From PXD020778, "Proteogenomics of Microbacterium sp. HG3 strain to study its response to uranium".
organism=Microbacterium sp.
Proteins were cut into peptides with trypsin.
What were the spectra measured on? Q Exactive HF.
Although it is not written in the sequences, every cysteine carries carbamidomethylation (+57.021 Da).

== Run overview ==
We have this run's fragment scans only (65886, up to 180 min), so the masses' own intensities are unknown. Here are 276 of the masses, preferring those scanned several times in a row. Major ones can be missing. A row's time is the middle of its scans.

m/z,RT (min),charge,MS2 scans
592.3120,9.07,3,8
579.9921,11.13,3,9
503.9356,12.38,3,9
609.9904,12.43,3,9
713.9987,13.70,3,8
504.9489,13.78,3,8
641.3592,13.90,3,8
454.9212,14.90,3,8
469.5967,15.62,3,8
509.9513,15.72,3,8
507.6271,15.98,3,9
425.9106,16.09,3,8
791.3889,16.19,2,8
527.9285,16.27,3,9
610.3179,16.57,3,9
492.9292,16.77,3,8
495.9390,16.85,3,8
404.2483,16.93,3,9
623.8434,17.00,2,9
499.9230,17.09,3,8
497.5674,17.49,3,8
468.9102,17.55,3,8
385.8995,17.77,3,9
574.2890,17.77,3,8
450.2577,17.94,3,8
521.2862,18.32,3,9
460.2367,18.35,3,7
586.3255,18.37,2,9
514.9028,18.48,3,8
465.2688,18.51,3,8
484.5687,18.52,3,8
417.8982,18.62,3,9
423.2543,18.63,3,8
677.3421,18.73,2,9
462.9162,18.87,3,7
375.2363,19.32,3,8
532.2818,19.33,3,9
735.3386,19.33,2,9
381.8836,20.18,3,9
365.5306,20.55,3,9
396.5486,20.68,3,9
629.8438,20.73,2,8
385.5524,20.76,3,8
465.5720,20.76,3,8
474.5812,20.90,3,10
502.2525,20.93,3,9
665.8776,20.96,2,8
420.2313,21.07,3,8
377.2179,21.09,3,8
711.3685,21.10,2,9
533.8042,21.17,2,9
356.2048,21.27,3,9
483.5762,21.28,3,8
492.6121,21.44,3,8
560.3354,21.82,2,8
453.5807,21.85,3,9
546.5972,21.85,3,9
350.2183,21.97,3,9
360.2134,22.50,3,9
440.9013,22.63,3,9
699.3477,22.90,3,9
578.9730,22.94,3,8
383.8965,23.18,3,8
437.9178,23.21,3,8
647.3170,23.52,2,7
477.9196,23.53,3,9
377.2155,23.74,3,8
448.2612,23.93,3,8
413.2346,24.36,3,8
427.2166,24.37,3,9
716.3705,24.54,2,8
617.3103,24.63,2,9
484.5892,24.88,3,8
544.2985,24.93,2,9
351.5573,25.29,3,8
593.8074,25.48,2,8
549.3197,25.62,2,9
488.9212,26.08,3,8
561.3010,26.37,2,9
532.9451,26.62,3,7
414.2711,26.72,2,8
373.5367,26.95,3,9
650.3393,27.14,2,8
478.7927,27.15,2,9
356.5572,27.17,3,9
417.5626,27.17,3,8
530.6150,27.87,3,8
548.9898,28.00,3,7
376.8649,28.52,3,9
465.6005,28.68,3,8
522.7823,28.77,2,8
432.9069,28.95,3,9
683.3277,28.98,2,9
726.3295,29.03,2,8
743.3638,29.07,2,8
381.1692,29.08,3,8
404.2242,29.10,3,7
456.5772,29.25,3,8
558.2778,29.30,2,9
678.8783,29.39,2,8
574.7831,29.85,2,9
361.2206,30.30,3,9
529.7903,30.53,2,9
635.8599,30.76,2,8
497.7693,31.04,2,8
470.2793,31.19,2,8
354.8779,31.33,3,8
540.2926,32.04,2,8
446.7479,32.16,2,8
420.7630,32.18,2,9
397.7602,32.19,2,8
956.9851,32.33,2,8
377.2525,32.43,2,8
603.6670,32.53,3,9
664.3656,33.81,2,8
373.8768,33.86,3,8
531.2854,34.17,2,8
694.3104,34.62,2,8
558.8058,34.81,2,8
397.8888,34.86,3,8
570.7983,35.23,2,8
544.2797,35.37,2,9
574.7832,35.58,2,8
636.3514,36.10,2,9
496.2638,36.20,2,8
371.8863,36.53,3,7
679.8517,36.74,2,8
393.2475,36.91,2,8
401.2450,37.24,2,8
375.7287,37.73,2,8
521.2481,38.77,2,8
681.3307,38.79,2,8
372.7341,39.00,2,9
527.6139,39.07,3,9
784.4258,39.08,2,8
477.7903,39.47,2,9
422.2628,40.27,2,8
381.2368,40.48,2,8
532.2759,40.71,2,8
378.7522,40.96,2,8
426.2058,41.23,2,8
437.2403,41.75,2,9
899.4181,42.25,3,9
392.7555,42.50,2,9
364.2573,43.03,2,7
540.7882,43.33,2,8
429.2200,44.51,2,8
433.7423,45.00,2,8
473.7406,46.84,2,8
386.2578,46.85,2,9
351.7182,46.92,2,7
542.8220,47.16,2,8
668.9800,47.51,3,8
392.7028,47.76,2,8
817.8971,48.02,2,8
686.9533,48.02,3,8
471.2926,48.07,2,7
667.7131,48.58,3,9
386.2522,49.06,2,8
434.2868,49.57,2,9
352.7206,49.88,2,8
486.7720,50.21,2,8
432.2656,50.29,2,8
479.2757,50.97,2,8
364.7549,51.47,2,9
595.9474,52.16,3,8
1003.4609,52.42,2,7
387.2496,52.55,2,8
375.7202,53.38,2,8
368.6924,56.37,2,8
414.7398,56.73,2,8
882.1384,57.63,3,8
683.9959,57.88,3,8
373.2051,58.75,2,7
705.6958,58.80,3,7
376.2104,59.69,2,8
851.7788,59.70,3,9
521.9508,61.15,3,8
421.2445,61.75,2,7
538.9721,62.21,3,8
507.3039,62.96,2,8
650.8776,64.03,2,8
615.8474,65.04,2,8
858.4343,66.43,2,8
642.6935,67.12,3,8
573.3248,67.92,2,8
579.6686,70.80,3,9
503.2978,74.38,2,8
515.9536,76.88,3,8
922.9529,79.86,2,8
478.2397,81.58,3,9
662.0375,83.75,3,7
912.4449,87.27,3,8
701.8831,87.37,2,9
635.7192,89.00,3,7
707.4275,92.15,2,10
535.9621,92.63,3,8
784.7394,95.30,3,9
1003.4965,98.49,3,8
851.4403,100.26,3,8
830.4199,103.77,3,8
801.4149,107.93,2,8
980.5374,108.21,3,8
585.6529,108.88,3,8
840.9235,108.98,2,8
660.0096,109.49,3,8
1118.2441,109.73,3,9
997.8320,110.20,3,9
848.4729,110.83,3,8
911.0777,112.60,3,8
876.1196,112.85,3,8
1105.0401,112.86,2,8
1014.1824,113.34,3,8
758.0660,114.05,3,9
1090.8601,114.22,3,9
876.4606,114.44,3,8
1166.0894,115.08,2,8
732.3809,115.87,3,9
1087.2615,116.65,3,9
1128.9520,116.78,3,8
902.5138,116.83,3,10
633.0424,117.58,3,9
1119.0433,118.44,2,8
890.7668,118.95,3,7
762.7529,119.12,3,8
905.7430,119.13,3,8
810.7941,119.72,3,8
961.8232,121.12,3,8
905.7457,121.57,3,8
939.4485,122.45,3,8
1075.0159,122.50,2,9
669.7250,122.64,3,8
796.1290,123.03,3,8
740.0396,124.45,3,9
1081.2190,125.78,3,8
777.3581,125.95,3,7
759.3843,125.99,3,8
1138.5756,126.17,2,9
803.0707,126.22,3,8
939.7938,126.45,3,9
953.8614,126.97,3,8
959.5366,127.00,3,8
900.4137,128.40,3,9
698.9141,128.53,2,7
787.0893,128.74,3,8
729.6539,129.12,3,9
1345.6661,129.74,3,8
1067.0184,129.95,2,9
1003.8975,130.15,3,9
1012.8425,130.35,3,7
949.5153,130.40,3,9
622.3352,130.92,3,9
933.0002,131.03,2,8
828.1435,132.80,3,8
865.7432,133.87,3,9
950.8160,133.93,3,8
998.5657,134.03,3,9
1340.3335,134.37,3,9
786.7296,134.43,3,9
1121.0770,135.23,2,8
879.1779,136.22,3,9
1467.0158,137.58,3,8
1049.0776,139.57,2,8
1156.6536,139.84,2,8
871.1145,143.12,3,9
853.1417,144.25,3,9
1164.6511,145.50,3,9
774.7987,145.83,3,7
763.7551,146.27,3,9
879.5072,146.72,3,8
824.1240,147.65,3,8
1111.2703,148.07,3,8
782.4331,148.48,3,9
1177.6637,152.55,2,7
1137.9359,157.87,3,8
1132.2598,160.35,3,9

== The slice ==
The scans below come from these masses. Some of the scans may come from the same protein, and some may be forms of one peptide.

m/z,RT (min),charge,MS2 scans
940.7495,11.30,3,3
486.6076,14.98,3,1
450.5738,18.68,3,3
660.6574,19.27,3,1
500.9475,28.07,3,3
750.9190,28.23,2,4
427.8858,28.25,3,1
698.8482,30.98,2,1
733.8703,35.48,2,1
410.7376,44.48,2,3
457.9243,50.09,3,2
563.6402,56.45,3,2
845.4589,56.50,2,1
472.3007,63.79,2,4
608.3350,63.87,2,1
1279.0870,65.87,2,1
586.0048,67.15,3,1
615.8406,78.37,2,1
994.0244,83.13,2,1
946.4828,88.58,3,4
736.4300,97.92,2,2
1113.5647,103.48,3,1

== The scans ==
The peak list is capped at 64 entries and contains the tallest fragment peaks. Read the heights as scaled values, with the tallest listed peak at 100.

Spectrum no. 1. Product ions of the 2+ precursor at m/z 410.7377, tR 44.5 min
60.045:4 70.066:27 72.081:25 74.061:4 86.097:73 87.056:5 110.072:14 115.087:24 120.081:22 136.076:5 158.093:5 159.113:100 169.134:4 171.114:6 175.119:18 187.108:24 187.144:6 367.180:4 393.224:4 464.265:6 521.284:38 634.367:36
Top candidate: SVLGAFAR
Match confidence: 0.99
Could also be: none
Protein: GntR family transcriptional regulator (PWF71_02215, A0AAJ5VC51, Microbacterium maritypicum)
Labelled peaks:
ion	m/z
y1 +R	175.119
y3 +FA	393.224
y4 +A	464.265
y5 +G	521.284
y6 +L	634.367
b2 +SV	187.108
y1-NH3	158.093
a1	60.045
a2	159.113
internal LG	171.114
imm(V)	72.081
imm(L/I)	86.097
imm(F)	120.081

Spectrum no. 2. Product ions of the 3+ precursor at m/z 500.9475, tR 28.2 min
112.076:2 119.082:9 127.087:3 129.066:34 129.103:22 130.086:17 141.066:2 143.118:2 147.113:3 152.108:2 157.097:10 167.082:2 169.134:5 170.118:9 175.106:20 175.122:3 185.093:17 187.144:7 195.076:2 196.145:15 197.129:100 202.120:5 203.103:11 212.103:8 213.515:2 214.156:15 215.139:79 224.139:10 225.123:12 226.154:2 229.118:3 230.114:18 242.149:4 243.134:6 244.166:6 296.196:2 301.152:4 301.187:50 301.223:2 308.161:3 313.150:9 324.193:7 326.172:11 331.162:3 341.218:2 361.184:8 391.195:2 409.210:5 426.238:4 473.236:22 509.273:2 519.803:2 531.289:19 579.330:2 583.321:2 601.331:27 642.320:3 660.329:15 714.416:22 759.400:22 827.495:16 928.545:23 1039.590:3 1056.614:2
Top candidate: EITTQTLIKGDGPK
Match confidence: 0.99
Could also be: none
Labelled peaks:
ion	m/z
y1 +K	147.113
y2 +P	244.166
y3 +G	301.187
y5 +GD	473.236
y6 +K	601.331
y7 +I	714.416
y8 +L	827.495
y9 +T	928.545
y10 +Q	1056.614
y11^2 +T	579.330
b2 +EI	243.134
y1-H2O	129.103
y1-NH3	130.086
y2-H2O	226.154
y6-H2O	583.321
y10-H2O^2	519.803
b2-H2O	225.123
b3-H2O	326.172
a2	215.139
internal TT-CO	175.106
internal TT-H2O	185.093
internal TQ-CO	202.120
internal TT	203.103
internal TQ-H2O	212.103
internal TQ	230.114
internal KGD	301.152
internal TTQ-H2O	313.150
internal TTQ	331.162

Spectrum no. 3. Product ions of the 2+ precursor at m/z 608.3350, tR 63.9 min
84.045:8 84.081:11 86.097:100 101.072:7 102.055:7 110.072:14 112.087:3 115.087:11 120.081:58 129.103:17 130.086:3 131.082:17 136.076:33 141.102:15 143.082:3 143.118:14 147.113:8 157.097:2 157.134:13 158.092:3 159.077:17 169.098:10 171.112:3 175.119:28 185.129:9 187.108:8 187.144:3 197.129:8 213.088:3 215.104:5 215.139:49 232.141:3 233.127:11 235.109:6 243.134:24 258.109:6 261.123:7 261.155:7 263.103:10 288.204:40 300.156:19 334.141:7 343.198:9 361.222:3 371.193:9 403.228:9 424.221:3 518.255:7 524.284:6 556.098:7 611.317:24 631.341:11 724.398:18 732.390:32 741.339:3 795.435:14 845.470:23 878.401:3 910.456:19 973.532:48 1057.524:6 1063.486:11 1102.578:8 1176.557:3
Top candidate: LEGALTIDDLR
Match confidence: 0.99
Could also be: none
Protein: Alpha-hydroxy-acid oxidizing protein (NMQ05_13940, A0ACD4B3F7, Microbacterium maritypicum)
Labelled peaks:
ion	m/z
y1 +R	175.119
y2 +L	288.204
y3 +D	403.228
y4 +D	518.255
y5 +I	631.341
y6 +T	732.390
y7 +L	845.470
y9 +GA	973.532
y10 +E	1102.578
b2 +LE	243.134
b3 +G	300.156
b4 +A	371.193
y1-NH3	158.092
b9-H2O	910.456
a2	215.139
a4	343.198
internal AL-CO	157.134
internal AL	185.129
internal EGA	258.109
imm(E-H2O)	84.045
imm(L/I)	86.097
imm(E)	102.055
imm(R-NH3)	112.087
Likely co-fragmented peptide: SAFDALSYSVR, 2+, precursor 608.30. Ions: b2 159.077, y3 361.222, y4 524.284, y5 611.317, y6 724.398, y7 795.435

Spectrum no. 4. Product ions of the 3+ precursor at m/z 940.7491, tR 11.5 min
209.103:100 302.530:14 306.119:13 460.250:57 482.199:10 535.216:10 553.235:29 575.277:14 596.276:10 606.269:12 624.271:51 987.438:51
Top candidate: HADGTAAPGAEPSTSDRPDAPEDDSPTR
Match confidence: 0.90
Could also be: none
Labelled peaks:
ion	m/z
y4	460.250
y5 +D	575.277
y9	987.438
b2 +HA	209.103
b5 +DGT	482.199
b6 +A	553.235
b7 +A	624.271
b3-H2O	306.119
a7	596.276

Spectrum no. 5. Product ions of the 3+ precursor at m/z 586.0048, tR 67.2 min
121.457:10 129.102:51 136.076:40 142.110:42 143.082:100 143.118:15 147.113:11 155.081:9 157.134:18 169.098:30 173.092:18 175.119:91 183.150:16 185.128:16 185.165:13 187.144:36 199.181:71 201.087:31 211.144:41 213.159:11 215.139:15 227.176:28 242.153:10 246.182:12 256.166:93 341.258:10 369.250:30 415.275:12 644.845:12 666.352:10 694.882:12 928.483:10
Top candidate: AALLVLTESGRELVER
Match confidence: 0.90
Could also be: none
Protein: MarR family transcriptional regulator (NMQ05_15940, A0ACD4B4Q3, Microbacterium maritypicum)
Labelled peaks:
ion	m/z
y1 +R	175.119
y11^2	644.845
b2 +AA	143.082
b3 +L	256.166
b4 +L	369.250
y8-NH3	928.483

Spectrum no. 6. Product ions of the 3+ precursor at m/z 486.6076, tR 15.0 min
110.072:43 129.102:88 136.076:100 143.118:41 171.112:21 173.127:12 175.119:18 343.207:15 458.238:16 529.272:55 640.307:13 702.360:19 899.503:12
Top candidate: VAYPKDVVKDAPR
Match confidence: 0.90
Could also be: none
Labelled peaks:
ion	m/z
y1 +R	175.119
y3 +AP	343.207
y4 +D	458.238
y8	899.503
b2 +VA	171.112
a2	143.118
imm(Y)	136.076

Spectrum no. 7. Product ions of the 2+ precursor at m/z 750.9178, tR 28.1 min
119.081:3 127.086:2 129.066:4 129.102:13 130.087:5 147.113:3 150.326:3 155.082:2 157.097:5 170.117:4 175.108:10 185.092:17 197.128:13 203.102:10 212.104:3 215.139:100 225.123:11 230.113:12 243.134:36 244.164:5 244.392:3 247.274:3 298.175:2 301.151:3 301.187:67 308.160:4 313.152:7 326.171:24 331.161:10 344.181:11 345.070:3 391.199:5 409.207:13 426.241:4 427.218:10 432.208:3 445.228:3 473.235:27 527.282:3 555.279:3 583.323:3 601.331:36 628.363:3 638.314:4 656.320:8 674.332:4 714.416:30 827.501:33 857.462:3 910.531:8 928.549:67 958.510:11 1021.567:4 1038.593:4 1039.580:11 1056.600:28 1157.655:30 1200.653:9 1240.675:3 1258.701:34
The same neutral mass as scan 2, in a different charge state and at about the same time. Recurring here: that scan's y2, y3, y5, y6, y7, y8, y9 and y10.
Top candidate: EITTQTLIKGDGPK
Match confidence: 0.99
Could also be: none
Labelled peaks:
ion	m/z
y1 +K	147.113
y2 +P	244.164
y3 +G	301.187
y5 +GD	473.235
y6 +K	601.331
y7 +I	714.416
y8 +L	827.501
y9 +T	928.549
y10 +Q	1056.600
y11 +T	1157.655
y12 +T	1258.701
b2 +EI	243.134
b3 +T	344.181
b4 +T	445.228
b6 +QT	674.332
b11	1200.653
y1-H2O	129.102
y1-NH3	130.087
y6-H2O	583.323
y9-H2O	910.531
y10-H2O	1038.593
y10-NH3	1039.580
y12-H2O	1240.675
b2-H2O	225.123
b3-H2O	326.171
b4-H2O	427.218
b5-H2O	555.279
b6-H2O	656.320
a2	215.139
internal GP-CO	127.086
internal GP	155.082
internal TT-CO	175.108
internal TT-H2O	185.092
internal TT	203.102
internal TQ-H2O	212.104
internal TQ	230.113
internal KGD	301.151
internal TTQ-H2O	313.152
internal TTQ	331.161
internal TTQT	432.208

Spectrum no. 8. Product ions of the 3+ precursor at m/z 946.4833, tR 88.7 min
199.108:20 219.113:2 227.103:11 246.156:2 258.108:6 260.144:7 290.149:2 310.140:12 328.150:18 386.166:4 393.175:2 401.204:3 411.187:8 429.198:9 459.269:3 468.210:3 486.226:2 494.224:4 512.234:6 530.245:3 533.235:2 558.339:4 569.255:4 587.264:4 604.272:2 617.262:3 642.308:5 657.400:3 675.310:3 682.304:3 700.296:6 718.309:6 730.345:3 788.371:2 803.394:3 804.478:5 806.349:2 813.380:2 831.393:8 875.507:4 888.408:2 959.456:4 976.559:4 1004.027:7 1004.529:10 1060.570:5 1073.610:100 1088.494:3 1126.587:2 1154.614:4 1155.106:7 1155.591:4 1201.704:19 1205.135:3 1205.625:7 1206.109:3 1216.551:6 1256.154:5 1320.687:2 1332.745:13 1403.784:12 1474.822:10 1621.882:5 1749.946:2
Top candidate: TPETTGMIGAEQFAAMKPTAFVVNVAR
Match confidence: 0.99
Could also be: none
Labelled peaks:
ion	m/z
y2 +AR	246.156
y4 +NV	459.269
y5 +V	558.339
y6 +V	657.400
y7 +F	804.478
y8 +A	875.507
y9 +T	976.559
y10 +P	1073.610
y11 +K	1201.704
y12 +M	1332.745
y13 +A	1403.784
y14 +A	1474.822
y15 +F	1621.882
y16 +Q	1749.946
y19^2 +GAE	1004.027
y20^2 +I	1060.570
y23^2 +TGM	1205.135
b2 +TP	199.108
b3 +E	328.150
b4 +T	429.198
b5 +T	530.245
b6 +G	587.264
b7 +M	718.309
b8 +I	831.393
b9 +G	888.408
b10 +A	959.456
b11 +E	1088.494
b12 +Q	1216.551
b3-H2O	310.140
b4-H2O	411.187
b5-H2O	512.234
b6-H2O	569.255
b7-H2O	700.296
b8-H2O	813.380
a4	401.204
a8	803.394
internal FA	219.113
internal PE	227.103
internal EQ	258.108
internal MK	260.144
internal FAA	290.149
internal GAEQ	386.166
internal PETTGM	617.262
y19^2 isotope	1004.529

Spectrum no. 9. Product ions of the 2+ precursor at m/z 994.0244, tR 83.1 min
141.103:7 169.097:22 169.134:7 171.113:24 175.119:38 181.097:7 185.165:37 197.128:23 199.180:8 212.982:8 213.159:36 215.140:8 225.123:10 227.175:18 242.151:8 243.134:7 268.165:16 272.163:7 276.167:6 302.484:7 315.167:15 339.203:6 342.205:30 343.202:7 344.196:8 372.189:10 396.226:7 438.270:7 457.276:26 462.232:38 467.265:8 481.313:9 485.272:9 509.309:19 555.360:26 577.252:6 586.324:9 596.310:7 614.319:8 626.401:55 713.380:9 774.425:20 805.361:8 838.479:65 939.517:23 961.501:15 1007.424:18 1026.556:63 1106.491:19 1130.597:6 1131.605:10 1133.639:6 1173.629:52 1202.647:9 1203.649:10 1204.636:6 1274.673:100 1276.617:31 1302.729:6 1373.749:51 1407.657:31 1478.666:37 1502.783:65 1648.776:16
Top candidate: GGVTGIEVTFSTPDAPAVIR
Match confidence: 0.99
Could also be: none
Protein: Bifunctional 4-hydroxy-2-oxoglutarate aldolase/2-dehydro-3-deoxy-phosphogluconate aldolase (F6W70_01425, A0AAD3X324, Microbacterium maritypicum)
Labelled peaks:
ion	m/z
y1 +R	175.119
y5	555.360
y6 +A	626.401
y8 +PD	838.479
y9 +T	939.517
y10 +S	1026.556
y11 +F	1173.629
y12 +T	1274.673
y13 +V	1373.749
y14 +E	1502.783
b4	315.167
b5 +G	372.189
b6 +I	485.272
b7 +E	614.319
b8 +V	713.380
b10 +TF	961.501
b6-H2O	467.265
b7-H2O	596.310
a5	344.196
a6	457.276
a7	586.324
internal AP-CO	141.103
internal AP	169.097
internal GI	171.113
internal VI-CO	185.165
internal VI	213.159
internal IE-CO	215.140
internal IE-H2O	225.123
internal IE	243.134
internal PAV	268.165
internal TGI	272.163
internal APAV	339.203
internal IEV	342.205

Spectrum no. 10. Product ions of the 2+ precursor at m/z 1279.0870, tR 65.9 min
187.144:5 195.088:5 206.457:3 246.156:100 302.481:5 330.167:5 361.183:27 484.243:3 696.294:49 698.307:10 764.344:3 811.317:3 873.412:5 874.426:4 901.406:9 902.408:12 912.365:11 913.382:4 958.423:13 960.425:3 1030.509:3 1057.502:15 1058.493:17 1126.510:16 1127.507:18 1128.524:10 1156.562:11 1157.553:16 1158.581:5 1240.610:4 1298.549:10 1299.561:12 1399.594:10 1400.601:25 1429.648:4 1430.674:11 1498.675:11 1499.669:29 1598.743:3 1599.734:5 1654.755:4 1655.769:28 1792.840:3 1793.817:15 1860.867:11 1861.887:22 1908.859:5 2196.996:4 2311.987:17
Top candidate: not identified
Several fragments fit a peptide of similar m/z: TLDATFDHGVVTGDTITDGYDDAR, 2+, precursor 1278.09. Ions: y2 246.156, b3 330.167, y3 361.183, y6 696.294, b7 764.344, y7 811.317, b8 901.406, y8 912.365, b9 958.423, b11 1156.562, y12 1298.549, y13 1399.594, y14 1498.675, y16 1654.755

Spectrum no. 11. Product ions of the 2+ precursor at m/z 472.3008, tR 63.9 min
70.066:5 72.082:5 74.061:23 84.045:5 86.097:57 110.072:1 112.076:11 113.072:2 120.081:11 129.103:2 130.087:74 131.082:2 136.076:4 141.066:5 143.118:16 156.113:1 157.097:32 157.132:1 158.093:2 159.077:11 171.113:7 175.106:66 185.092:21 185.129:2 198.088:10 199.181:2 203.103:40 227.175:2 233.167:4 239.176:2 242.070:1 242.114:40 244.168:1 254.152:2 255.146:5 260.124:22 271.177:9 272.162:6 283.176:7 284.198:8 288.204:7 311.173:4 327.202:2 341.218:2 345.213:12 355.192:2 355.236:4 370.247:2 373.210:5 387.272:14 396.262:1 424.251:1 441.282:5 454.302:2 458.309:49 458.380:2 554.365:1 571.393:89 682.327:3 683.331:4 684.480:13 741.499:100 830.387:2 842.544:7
Top candidate: TTGILAVLR
Match confidence: 0.99
Could also be: none
Protein: Bifunctional 4-hydroxy-2-oxoglutarate aldolase/2-dehydro-3-deoxy-phosphogluconate aldolase (F6W70_01425, A0AAD3X324, Microbacterium maritypicum)
Labelled peaks:
ion	m/z
y2 +LR	288.204
y3 +V	387.272
y4 +A	458.309
y5 +L	571.393
y6 +I	684.480
y7 +G	741.499
y8 +T	842.544
b2 +TT	203.103
b3 +G	260.124
b4 +I	373.210
y1-NH3	158.093
y2-NH3	271.177
y3-NH3	370.247
y4-NH3	441.282
y5-NH3	554.365
b2-H2O	185.092
b3-H2O	242.114
a1	74.061
a2	175.106
a4	345.213
internal TG-CO	131.082
internal TG-H2O	141.066
internal GI-CO	143.118
internal LA-CO	157.132
internal TG	159.077
internal GI	171.113
internal LA	185.129
internal IL-CO	199.181
internal IL	227.175
internal TGI-H2O	254.152
internal TGI	272.162
internal GIL	284.198
internal GILA	355.236
imm(V)	72.082
imm(L/I)	86.097

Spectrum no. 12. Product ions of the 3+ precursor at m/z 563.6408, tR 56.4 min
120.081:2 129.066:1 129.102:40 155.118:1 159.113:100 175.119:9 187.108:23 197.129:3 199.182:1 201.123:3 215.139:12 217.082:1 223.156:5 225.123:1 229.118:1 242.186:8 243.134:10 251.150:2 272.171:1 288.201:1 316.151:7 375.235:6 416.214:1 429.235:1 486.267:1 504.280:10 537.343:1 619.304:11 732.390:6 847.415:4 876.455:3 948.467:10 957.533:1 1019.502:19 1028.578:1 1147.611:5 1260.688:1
Top candidate: SVEILKATDIDESIR
Match confidence: 0.99
Could also be: none
Labelled peaks:
ion	m/z
y1 +R	175.119
y2 +I	288.201
y3 +S	375.235
y4 +E	504.280
y5 +D	619.304
y6 +I	732.390
y7 +D	847.415
y8 +T	948.467
y9 +A	1019.502
y10 +K	1147.611
y11 +L	1260.688
b2 +SV	187.108
b3 +E	316.151
b4 +I	429.235
b9	957.533
y4-H2O	486.267
a2	159.113
internal SI	201.123
internal EI-CO	215.139
internal TD	217.082
internal EI-H2O	225.123
internal VE	229.118
internal LK	242.186
internal EI	243.134
internal KATD	416.214

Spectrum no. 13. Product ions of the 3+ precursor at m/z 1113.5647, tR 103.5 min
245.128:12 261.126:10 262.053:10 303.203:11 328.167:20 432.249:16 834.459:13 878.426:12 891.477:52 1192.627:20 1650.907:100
Top candidate: LM(ox)QTEGETAGAGAAAAAGIPFTLSTLGTTSIEGVK selected as M+1
Match confidence: 0.50
Could also be: LM(ox)Q(deam)TEGETAGAGAAAAAGIPFTLSTLGTTSIEGVK, probability 0.05; another sequence or form, probability 0.45
Protein: Alpha-hydroxy-acid oxidizing protein (NMQ05_13940, A0ACD4B3F7, Microbacterium maritypicum), if the peptide is right
Labelled peaks for the first candidate:
ion	m/z
y3 +GVK	303.203
y4 +E	432.249
y8	834.459
y9 +G	891.477
y12 +STL	1192.627
y16	1650.907
b2 +LM(ox)	261.126
internal PF	245.128

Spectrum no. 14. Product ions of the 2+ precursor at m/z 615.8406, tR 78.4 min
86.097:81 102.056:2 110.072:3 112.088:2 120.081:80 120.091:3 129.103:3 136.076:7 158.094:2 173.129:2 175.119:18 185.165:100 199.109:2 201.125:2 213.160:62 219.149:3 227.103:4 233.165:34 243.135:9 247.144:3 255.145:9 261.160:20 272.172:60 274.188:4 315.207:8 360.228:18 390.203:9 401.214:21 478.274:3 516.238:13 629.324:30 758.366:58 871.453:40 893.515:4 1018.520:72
Top candidate: LVFLEIDEPR
Match confidence: 0.99
Could also be: none
Protein: GntR family transcriptional regulator (PWF71_02215, A0AAJ5VC51, Microbacterium maritypicum)
Labelled peaks:
ion	m/z
y1 +R	175.119
y2 +P	272.172
y3 +E	401.214
y4 +D	516.238
y5 +I	629.324
y6 +E	758.366
y7 +L	871.453
y8 +F	1018.520
b2 +LV	213.160
b3 +F	360.228
y1-NH3	158.094
y2-NH3	255.145
a2	185.165
internal EP-CO	199.109
internal VF-CO	219.149
internal EP	227.103
internal FL-CO	233.165
internal LE	243.135
internal VF	247.144
internal FL	261.160
internal FLE	390.203
imm(L/I)	86.097
imm(E)	102.056
imm(R-NH3)	112.088
imm(F)	120.081

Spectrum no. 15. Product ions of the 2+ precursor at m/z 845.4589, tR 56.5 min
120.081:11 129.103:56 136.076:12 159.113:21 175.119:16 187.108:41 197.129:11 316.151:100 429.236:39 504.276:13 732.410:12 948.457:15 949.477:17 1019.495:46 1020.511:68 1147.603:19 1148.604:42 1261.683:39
Top candidate: SVEILKATDIDESIR selected as M+1
Match confidence: 0.99
Could also be: none
Labelled peaks:
ion	m/z
y1 +R	175.119
y4 +ESI	504.276
y8	948.457
y9 +A	1019.495
y10 +K	1147.603
b2 +SV	187.108
b3 +E	316.151
b4 +I	429.236
a2	159.113
y10 isotope	1148.604

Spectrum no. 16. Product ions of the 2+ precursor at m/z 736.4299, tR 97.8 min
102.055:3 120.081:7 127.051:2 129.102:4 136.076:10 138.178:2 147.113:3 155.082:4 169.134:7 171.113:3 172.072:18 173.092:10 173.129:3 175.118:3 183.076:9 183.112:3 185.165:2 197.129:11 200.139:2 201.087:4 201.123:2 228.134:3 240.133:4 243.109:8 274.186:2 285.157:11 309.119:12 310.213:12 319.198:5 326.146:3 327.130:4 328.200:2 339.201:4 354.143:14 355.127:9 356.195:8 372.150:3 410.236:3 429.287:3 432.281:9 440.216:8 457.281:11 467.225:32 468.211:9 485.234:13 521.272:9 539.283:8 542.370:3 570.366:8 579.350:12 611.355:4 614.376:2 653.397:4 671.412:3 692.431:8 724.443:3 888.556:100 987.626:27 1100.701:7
Top candidate: EAGNLVPVLFLTAK
Match confidence: 0.99
Could also be: none
Labelled peaks:
ion	m/z
y1 +K	147.113
y3 +TA	319.198
y4 +L	432.281
y5 +F	579.350
y6 +L	692.431
y8 +PV	888.556
y9 +V	987.626
y10 +L	1100.701
b2 +EA	201.087
b4 +GN	372.150
b5 +L	485.234
y1-H2O	129.102
y2-H2O	200.139
y2-NH3	201.123
b2-H2O	183.076
b4-H2O	354.143
b4-NH3	355.127
b5-H2O	467.225
b5-NH3	468.211
a1	102.055
a2	173.092
internal VP-CO	169.134
internal GN	172.072
internal VP	197.129
internal NL	228.134
internal AGN	243.109
internal GNL	285.157
internal LVP	310.213
internal AGNL	356.195
internal PVLF	457.281
internal PVLFL	570.366
internal PVLFLT	671.412
imm(F)	120.081

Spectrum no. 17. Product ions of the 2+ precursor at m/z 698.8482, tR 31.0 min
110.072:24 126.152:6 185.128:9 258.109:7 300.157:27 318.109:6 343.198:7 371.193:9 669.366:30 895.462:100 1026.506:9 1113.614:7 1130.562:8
Top candidate: LADAMPEPQTPAR
Match confidence: 0.90
Could also be: none
Labelled peaks:
ion	m/z
y6	669.366
y8 +PE	895.462
y9 +M	1026.506
b2 +LA	185.128
b3 +D	300.157
b4 +A	371.193
a4	343.198
internal ADA	258.109

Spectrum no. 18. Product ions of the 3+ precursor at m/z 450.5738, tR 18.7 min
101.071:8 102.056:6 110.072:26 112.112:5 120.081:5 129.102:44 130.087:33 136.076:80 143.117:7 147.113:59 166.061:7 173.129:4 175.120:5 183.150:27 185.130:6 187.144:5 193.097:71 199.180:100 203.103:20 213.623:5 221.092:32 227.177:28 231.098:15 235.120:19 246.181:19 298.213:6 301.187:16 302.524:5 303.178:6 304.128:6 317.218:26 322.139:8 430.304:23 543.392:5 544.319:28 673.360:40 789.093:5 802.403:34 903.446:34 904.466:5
Top candidate: LLGYTEESRPGK
Match confidence: 0.99
Could also be: none
Labelled peaks:
ion	m/z
y1 +K	147.113
y3 +PG	301.187
y5 +SR	544.319
y6 +E	673.360
y7 +E	802.403
y8 +T	903.446
b2 +LL	227.177
y1-H2O	129.102
y1-NH3	130.087
a2	199.180
internal GY-CO	193.097
internal TE-CO	203.103
internal GY	221.092
internal TE	231.098
internal GYT-H2O	304.128
internal GYT	322.139
imm(E)	102.056
imm(Y)	136.076

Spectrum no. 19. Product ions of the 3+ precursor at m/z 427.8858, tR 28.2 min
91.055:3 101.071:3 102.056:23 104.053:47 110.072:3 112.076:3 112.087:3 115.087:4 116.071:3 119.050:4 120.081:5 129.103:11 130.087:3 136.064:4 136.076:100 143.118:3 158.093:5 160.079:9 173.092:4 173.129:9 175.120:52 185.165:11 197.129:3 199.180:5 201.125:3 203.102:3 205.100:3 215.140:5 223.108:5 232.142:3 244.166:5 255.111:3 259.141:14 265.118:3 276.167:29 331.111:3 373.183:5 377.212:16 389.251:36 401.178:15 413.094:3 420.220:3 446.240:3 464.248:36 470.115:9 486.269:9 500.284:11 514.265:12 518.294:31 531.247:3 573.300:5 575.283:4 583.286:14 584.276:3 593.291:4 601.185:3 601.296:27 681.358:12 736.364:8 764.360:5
Top candidate: DREISYELTR
Match confidence: 0.99
Could also be: none
Protein: Alpha-hydroxy-acid oxidizing protein (NMQ05_13940, A0ACD4B3F7, Microbacterium maritypicum)
Labelled peaks:
ion	m/z
y1 +R	175.120
y2 +T	276.167
y3 +L	389.251
y4 +E	518.294
y5 +Y	681.358
b3 +DRE	401.178
b4 +I	514.265
b5 +S	601.296
b6 +Y	764.360
y1-NH3	158.093
y2-NH3	259.141
y4-H2O	500.284
b2-NH3	255.111
b5-H2O	583.286
a3	373.183
a4	486.269
a5	573.300
a6	736.364
internal IS-CO	173.129
internal LT-H2O	197.129
internal IS	201.125
internal LT	215.140
imm(E)	102.056
imm(R-NH3)	112.087
imm(Y)	136.076

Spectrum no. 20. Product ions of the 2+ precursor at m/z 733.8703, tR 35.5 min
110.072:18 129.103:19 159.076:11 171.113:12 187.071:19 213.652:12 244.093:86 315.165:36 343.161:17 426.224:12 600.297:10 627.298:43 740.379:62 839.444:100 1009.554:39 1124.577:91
Top candidate: DAGVDGIVLSNHGGR
Match confidence: 0.99
Could also be: none
Protein: Alpha-hydroxy-acid oxidizing protein (NMQ05_13940, A0ACD4B3F7, Microbacterium maritypicum)
Labelled peaks:
ion	m/z
y4	426.224
y6 +SN	627.298
y7 +L	740.379
y8 +V	839.444
y10 +GI	1009.554
y11 +D	1124.577
b2 +DA	187.071
b3 +G	244.093
b4 +V	343.161
a2	159.076
a4	315.165
internal GI	171.113
imm(H)	110.072

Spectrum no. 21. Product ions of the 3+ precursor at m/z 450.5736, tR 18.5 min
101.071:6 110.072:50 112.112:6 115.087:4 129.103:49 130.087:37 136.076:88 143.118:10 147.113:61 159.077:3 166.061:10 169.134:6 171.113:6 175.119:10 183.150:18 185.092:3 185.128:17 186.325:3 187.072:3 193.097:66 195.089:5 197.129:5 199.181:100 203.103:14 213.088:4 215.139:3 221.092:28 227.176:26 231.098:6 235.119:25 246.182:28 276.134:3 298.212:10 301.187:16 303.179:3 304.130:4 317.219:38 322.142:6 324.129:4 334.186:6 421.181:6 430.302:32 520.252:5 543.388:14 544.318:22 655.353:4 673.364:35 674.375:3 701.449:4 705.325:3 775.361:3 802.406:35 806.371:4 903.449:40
Same precursor as scan 18 and at about the same time. Recurring here: that scan's b2, y1, y3, y5, y6, y7 and y8.
Top candidate: LLGYTEESRPGK
Match confidence: 0.99
Could also be: none
Labelled peaks:
ion	m/z
y1 +K	147.113
y3 +PG	301.187
y5 +SR	544.318
y6 +E	673.364
y7 +E	802.406
y8 +T	903.449
b2 +LL	227.176
y1-H2O	129.103
y1-NH3	130.087
y6-H2O	655.353
a2	199.181
internal LG-CO	143.118
internal LG	171.113
internal GY-CO	193.097
internal TE-CO	203.103
internal TE-H2O	213.088
internal GY	221.092
internal TE	231.098
internal GYT-H2O	304.130
internal GYT	322.142
imm(Y)	136.076
Likely co-fragmented peptide: VPHGEQGTIIAVK, 3+, precursor 450.26. Ions: b2 197.129, y2 246.182, y3 317.219, b3 334.186, y4 430.302, b5 520.252, y5 543.388

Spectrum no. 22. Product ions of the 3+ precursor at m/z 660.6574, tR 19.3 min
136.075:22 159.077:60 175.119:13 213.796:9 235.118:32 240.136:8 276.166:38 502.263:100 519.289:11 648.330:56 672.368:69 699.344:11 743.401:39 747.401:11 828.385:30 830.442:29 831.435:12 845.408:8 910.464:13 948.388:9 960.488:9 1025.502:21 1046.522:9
Top candidate: SALPHAHGYSESAGLPETR
Match confidence: 0.90
Could also be: none
Labelled peaks:
ion	m/z
y1 +R	175.119
y2 +T	276.166
y4 +PE	502.263
y6 +GL	672.368
y7 +A	743.401
y8 +S	830.442
y10 +SE	1046.522
b2 +SA	159.077
internal PH	235.118
imm(Y)	136.075

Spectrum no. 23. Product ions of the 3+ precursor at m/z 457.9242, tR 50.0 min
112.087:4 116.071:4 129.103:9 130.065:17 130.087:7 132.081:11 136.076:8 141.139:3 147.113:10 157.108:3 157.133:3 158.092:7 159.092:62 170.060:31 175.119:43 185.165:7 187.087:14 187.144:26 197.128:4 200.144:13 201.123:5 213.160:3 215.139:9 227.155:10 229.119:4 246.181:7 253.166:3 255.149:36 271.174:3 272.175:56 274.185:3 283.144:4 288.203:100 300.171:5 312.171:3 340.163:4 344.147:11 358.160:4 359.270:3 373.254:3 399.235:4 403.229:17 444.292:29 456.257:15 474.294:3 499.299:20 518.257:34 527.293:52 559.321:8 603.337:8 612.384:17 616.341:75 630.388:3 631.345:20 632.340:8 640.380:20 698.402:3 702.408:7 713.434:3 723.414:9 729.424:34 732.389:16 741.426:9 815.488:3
Against scan 3, the neutral mass is about 156.10 Da heavier. Recurring here: that scan's y1, y2, y3, y4, y5 and y6. Shifted by that mass: that scan's b2 to 399.235 (b3 here), b3 to 456.257 (b4 here), b4 to 527.293 (b5 here).
Top candidate: RLEGALTIDDLR
Match confidence: 0.95
Could also be: RLDAALTIDDLR, probability 0.05
Protein: Alpha-hydroxy-acid oxidizing protein (NMQ05_13940, A0ACD4B3F7, Microbacterium maritypicum)
Labelled peaks for the first candidate:
ion	m/z
y1 +R	175.119
y2 +L	288.203
y3 +D	403.229
y4 +D	518.257
y5 +I	631.345
y6 +T	732.389
b3 +RLE	399.235
b4 +G	456.257
b5 +A	527.293
b6 +L	640.380
b7 +T	741.426
y1-H2O	157.108
y1-NH3	158.092
y2-NH3	271.174
b2-NH3	253.166
b7-H2O	723.414
a5	499.299
a6	612.384
a7	713.434
internal IDD	344.147
imm(R-NH3)	112.087
Likely co-fragmented peptide: WLGDAVVR, 2+, precursor 458.26. Ions: y2 274.185, b2 300.171, y3 373.254, y4 444.292, y5 559.321, y6 616.341, y7 729.424

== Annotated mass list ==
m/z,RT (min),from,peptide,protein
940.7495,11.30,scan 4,HADGTAAPGAEPSTSDRPDAPEDDSPTR,-
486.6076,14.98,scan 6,VAYPKDVVKDAPR,-
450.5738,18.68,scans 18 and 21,LLGYTEESRPGK,-
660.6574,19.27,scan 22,SALPHAHGYSESAGLPETR,-
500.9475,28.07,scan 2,EITTQTLIKGDGPK,-
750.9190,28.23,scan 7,EITTQTLIKGDGPK,-
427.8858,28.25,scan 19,DREISYELTR,Alpha-hydroxy-acid oxidizing protein (A0ACD4B3F7)
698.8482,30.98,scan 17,LADAMPEPQTPAR,-
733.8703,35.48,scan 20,DAGVDGIVLSNHGGR,Alpha-hydroxy-acid oxidizing protein (A0ACD4B3F7)
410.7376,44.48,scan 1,SVLGAFAR,GntR family transcriptional regulator (A0AAJ5VC51)
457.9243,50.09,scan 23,RLEGALTIDDLR,Alpha-hydroxy-acid oxidizing protein (A0ACD4B3F7)
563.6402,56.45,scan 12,SVEILKATDIDESIR,-
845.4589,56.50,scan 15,SVEILKATDIDESIR selected as M+1,-
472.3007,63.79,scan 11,TTGILAVLR,Bifunctional 4-hydroxy-2-oxoglutarate aldolase/2-dehydro-3-deoxy-phosphogluconate aldolase (A0AAD3X324)
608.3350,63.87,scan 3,LEGALTIDDLR,Alpha-hydroxy-acid oxidizing protein (A0ACD4B3F7)
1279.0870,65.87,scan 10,unknown,-
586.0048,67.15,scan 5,AALLVLTESGRELVER,MarR family transcriptional regulator (A0ACD4B4Q3)
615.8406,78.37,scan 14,LVFLEIDEPR,GntR family transcriptional regulator (A0AAJ5VC51)
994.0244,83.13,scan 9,GGVTGIEVTFSTPDAPAVIR,Bifunctional 4-hydroxy-2-oxoglutarate aldolase/2-dehydro-3-deoxy-phosphogluconate aldolase (A0AAD3X324)
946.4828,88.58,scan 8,TPETTGMIGAEQFAAMKPTAFVVNVAR,-
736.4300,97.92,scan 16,EAGNLVPVLFLTAK,-
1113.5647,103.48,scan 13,LM(ox)QTEGETAGAGAAAAAGIPFTLSTLGTTSIEGVK selected as M+1 (uncertain),"Alpha-hydroxy-acid oxidizing protein (A0ACD4B3F7), if the peptide is right"

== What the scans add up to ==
- Scans 1 and 14: 2 peptides of GntR family transcriptional regulator (PWF71_02215, A0AAJ5VC51, Microbacterium maritypicum). These scans cover residues 153-162 and 201-208 of its 212 residues.
- Scans 3, 19, 20 and 23: 4 peptides of Alpha-hydroxy-acid oxidizing protein (NMQ05_13940, A0ACD4B3F7, Microbacterium maritypicum). These scans cover residues 29-40, 164-173 and 289-303 of its 419 residues. Scan 13 may belong here too.
- Scans 9 and 11: 2 peptides of Bifunctional 4-hydroxy-2-oxoglutarate aldolase/2-dehydro-3-deoxy-phosphogluconate aldolase (F6W70_01425, A0AAD3X324, Microbacterium maritypicum). These scans cover residues 10-18 and 35-54 of its 212 residues.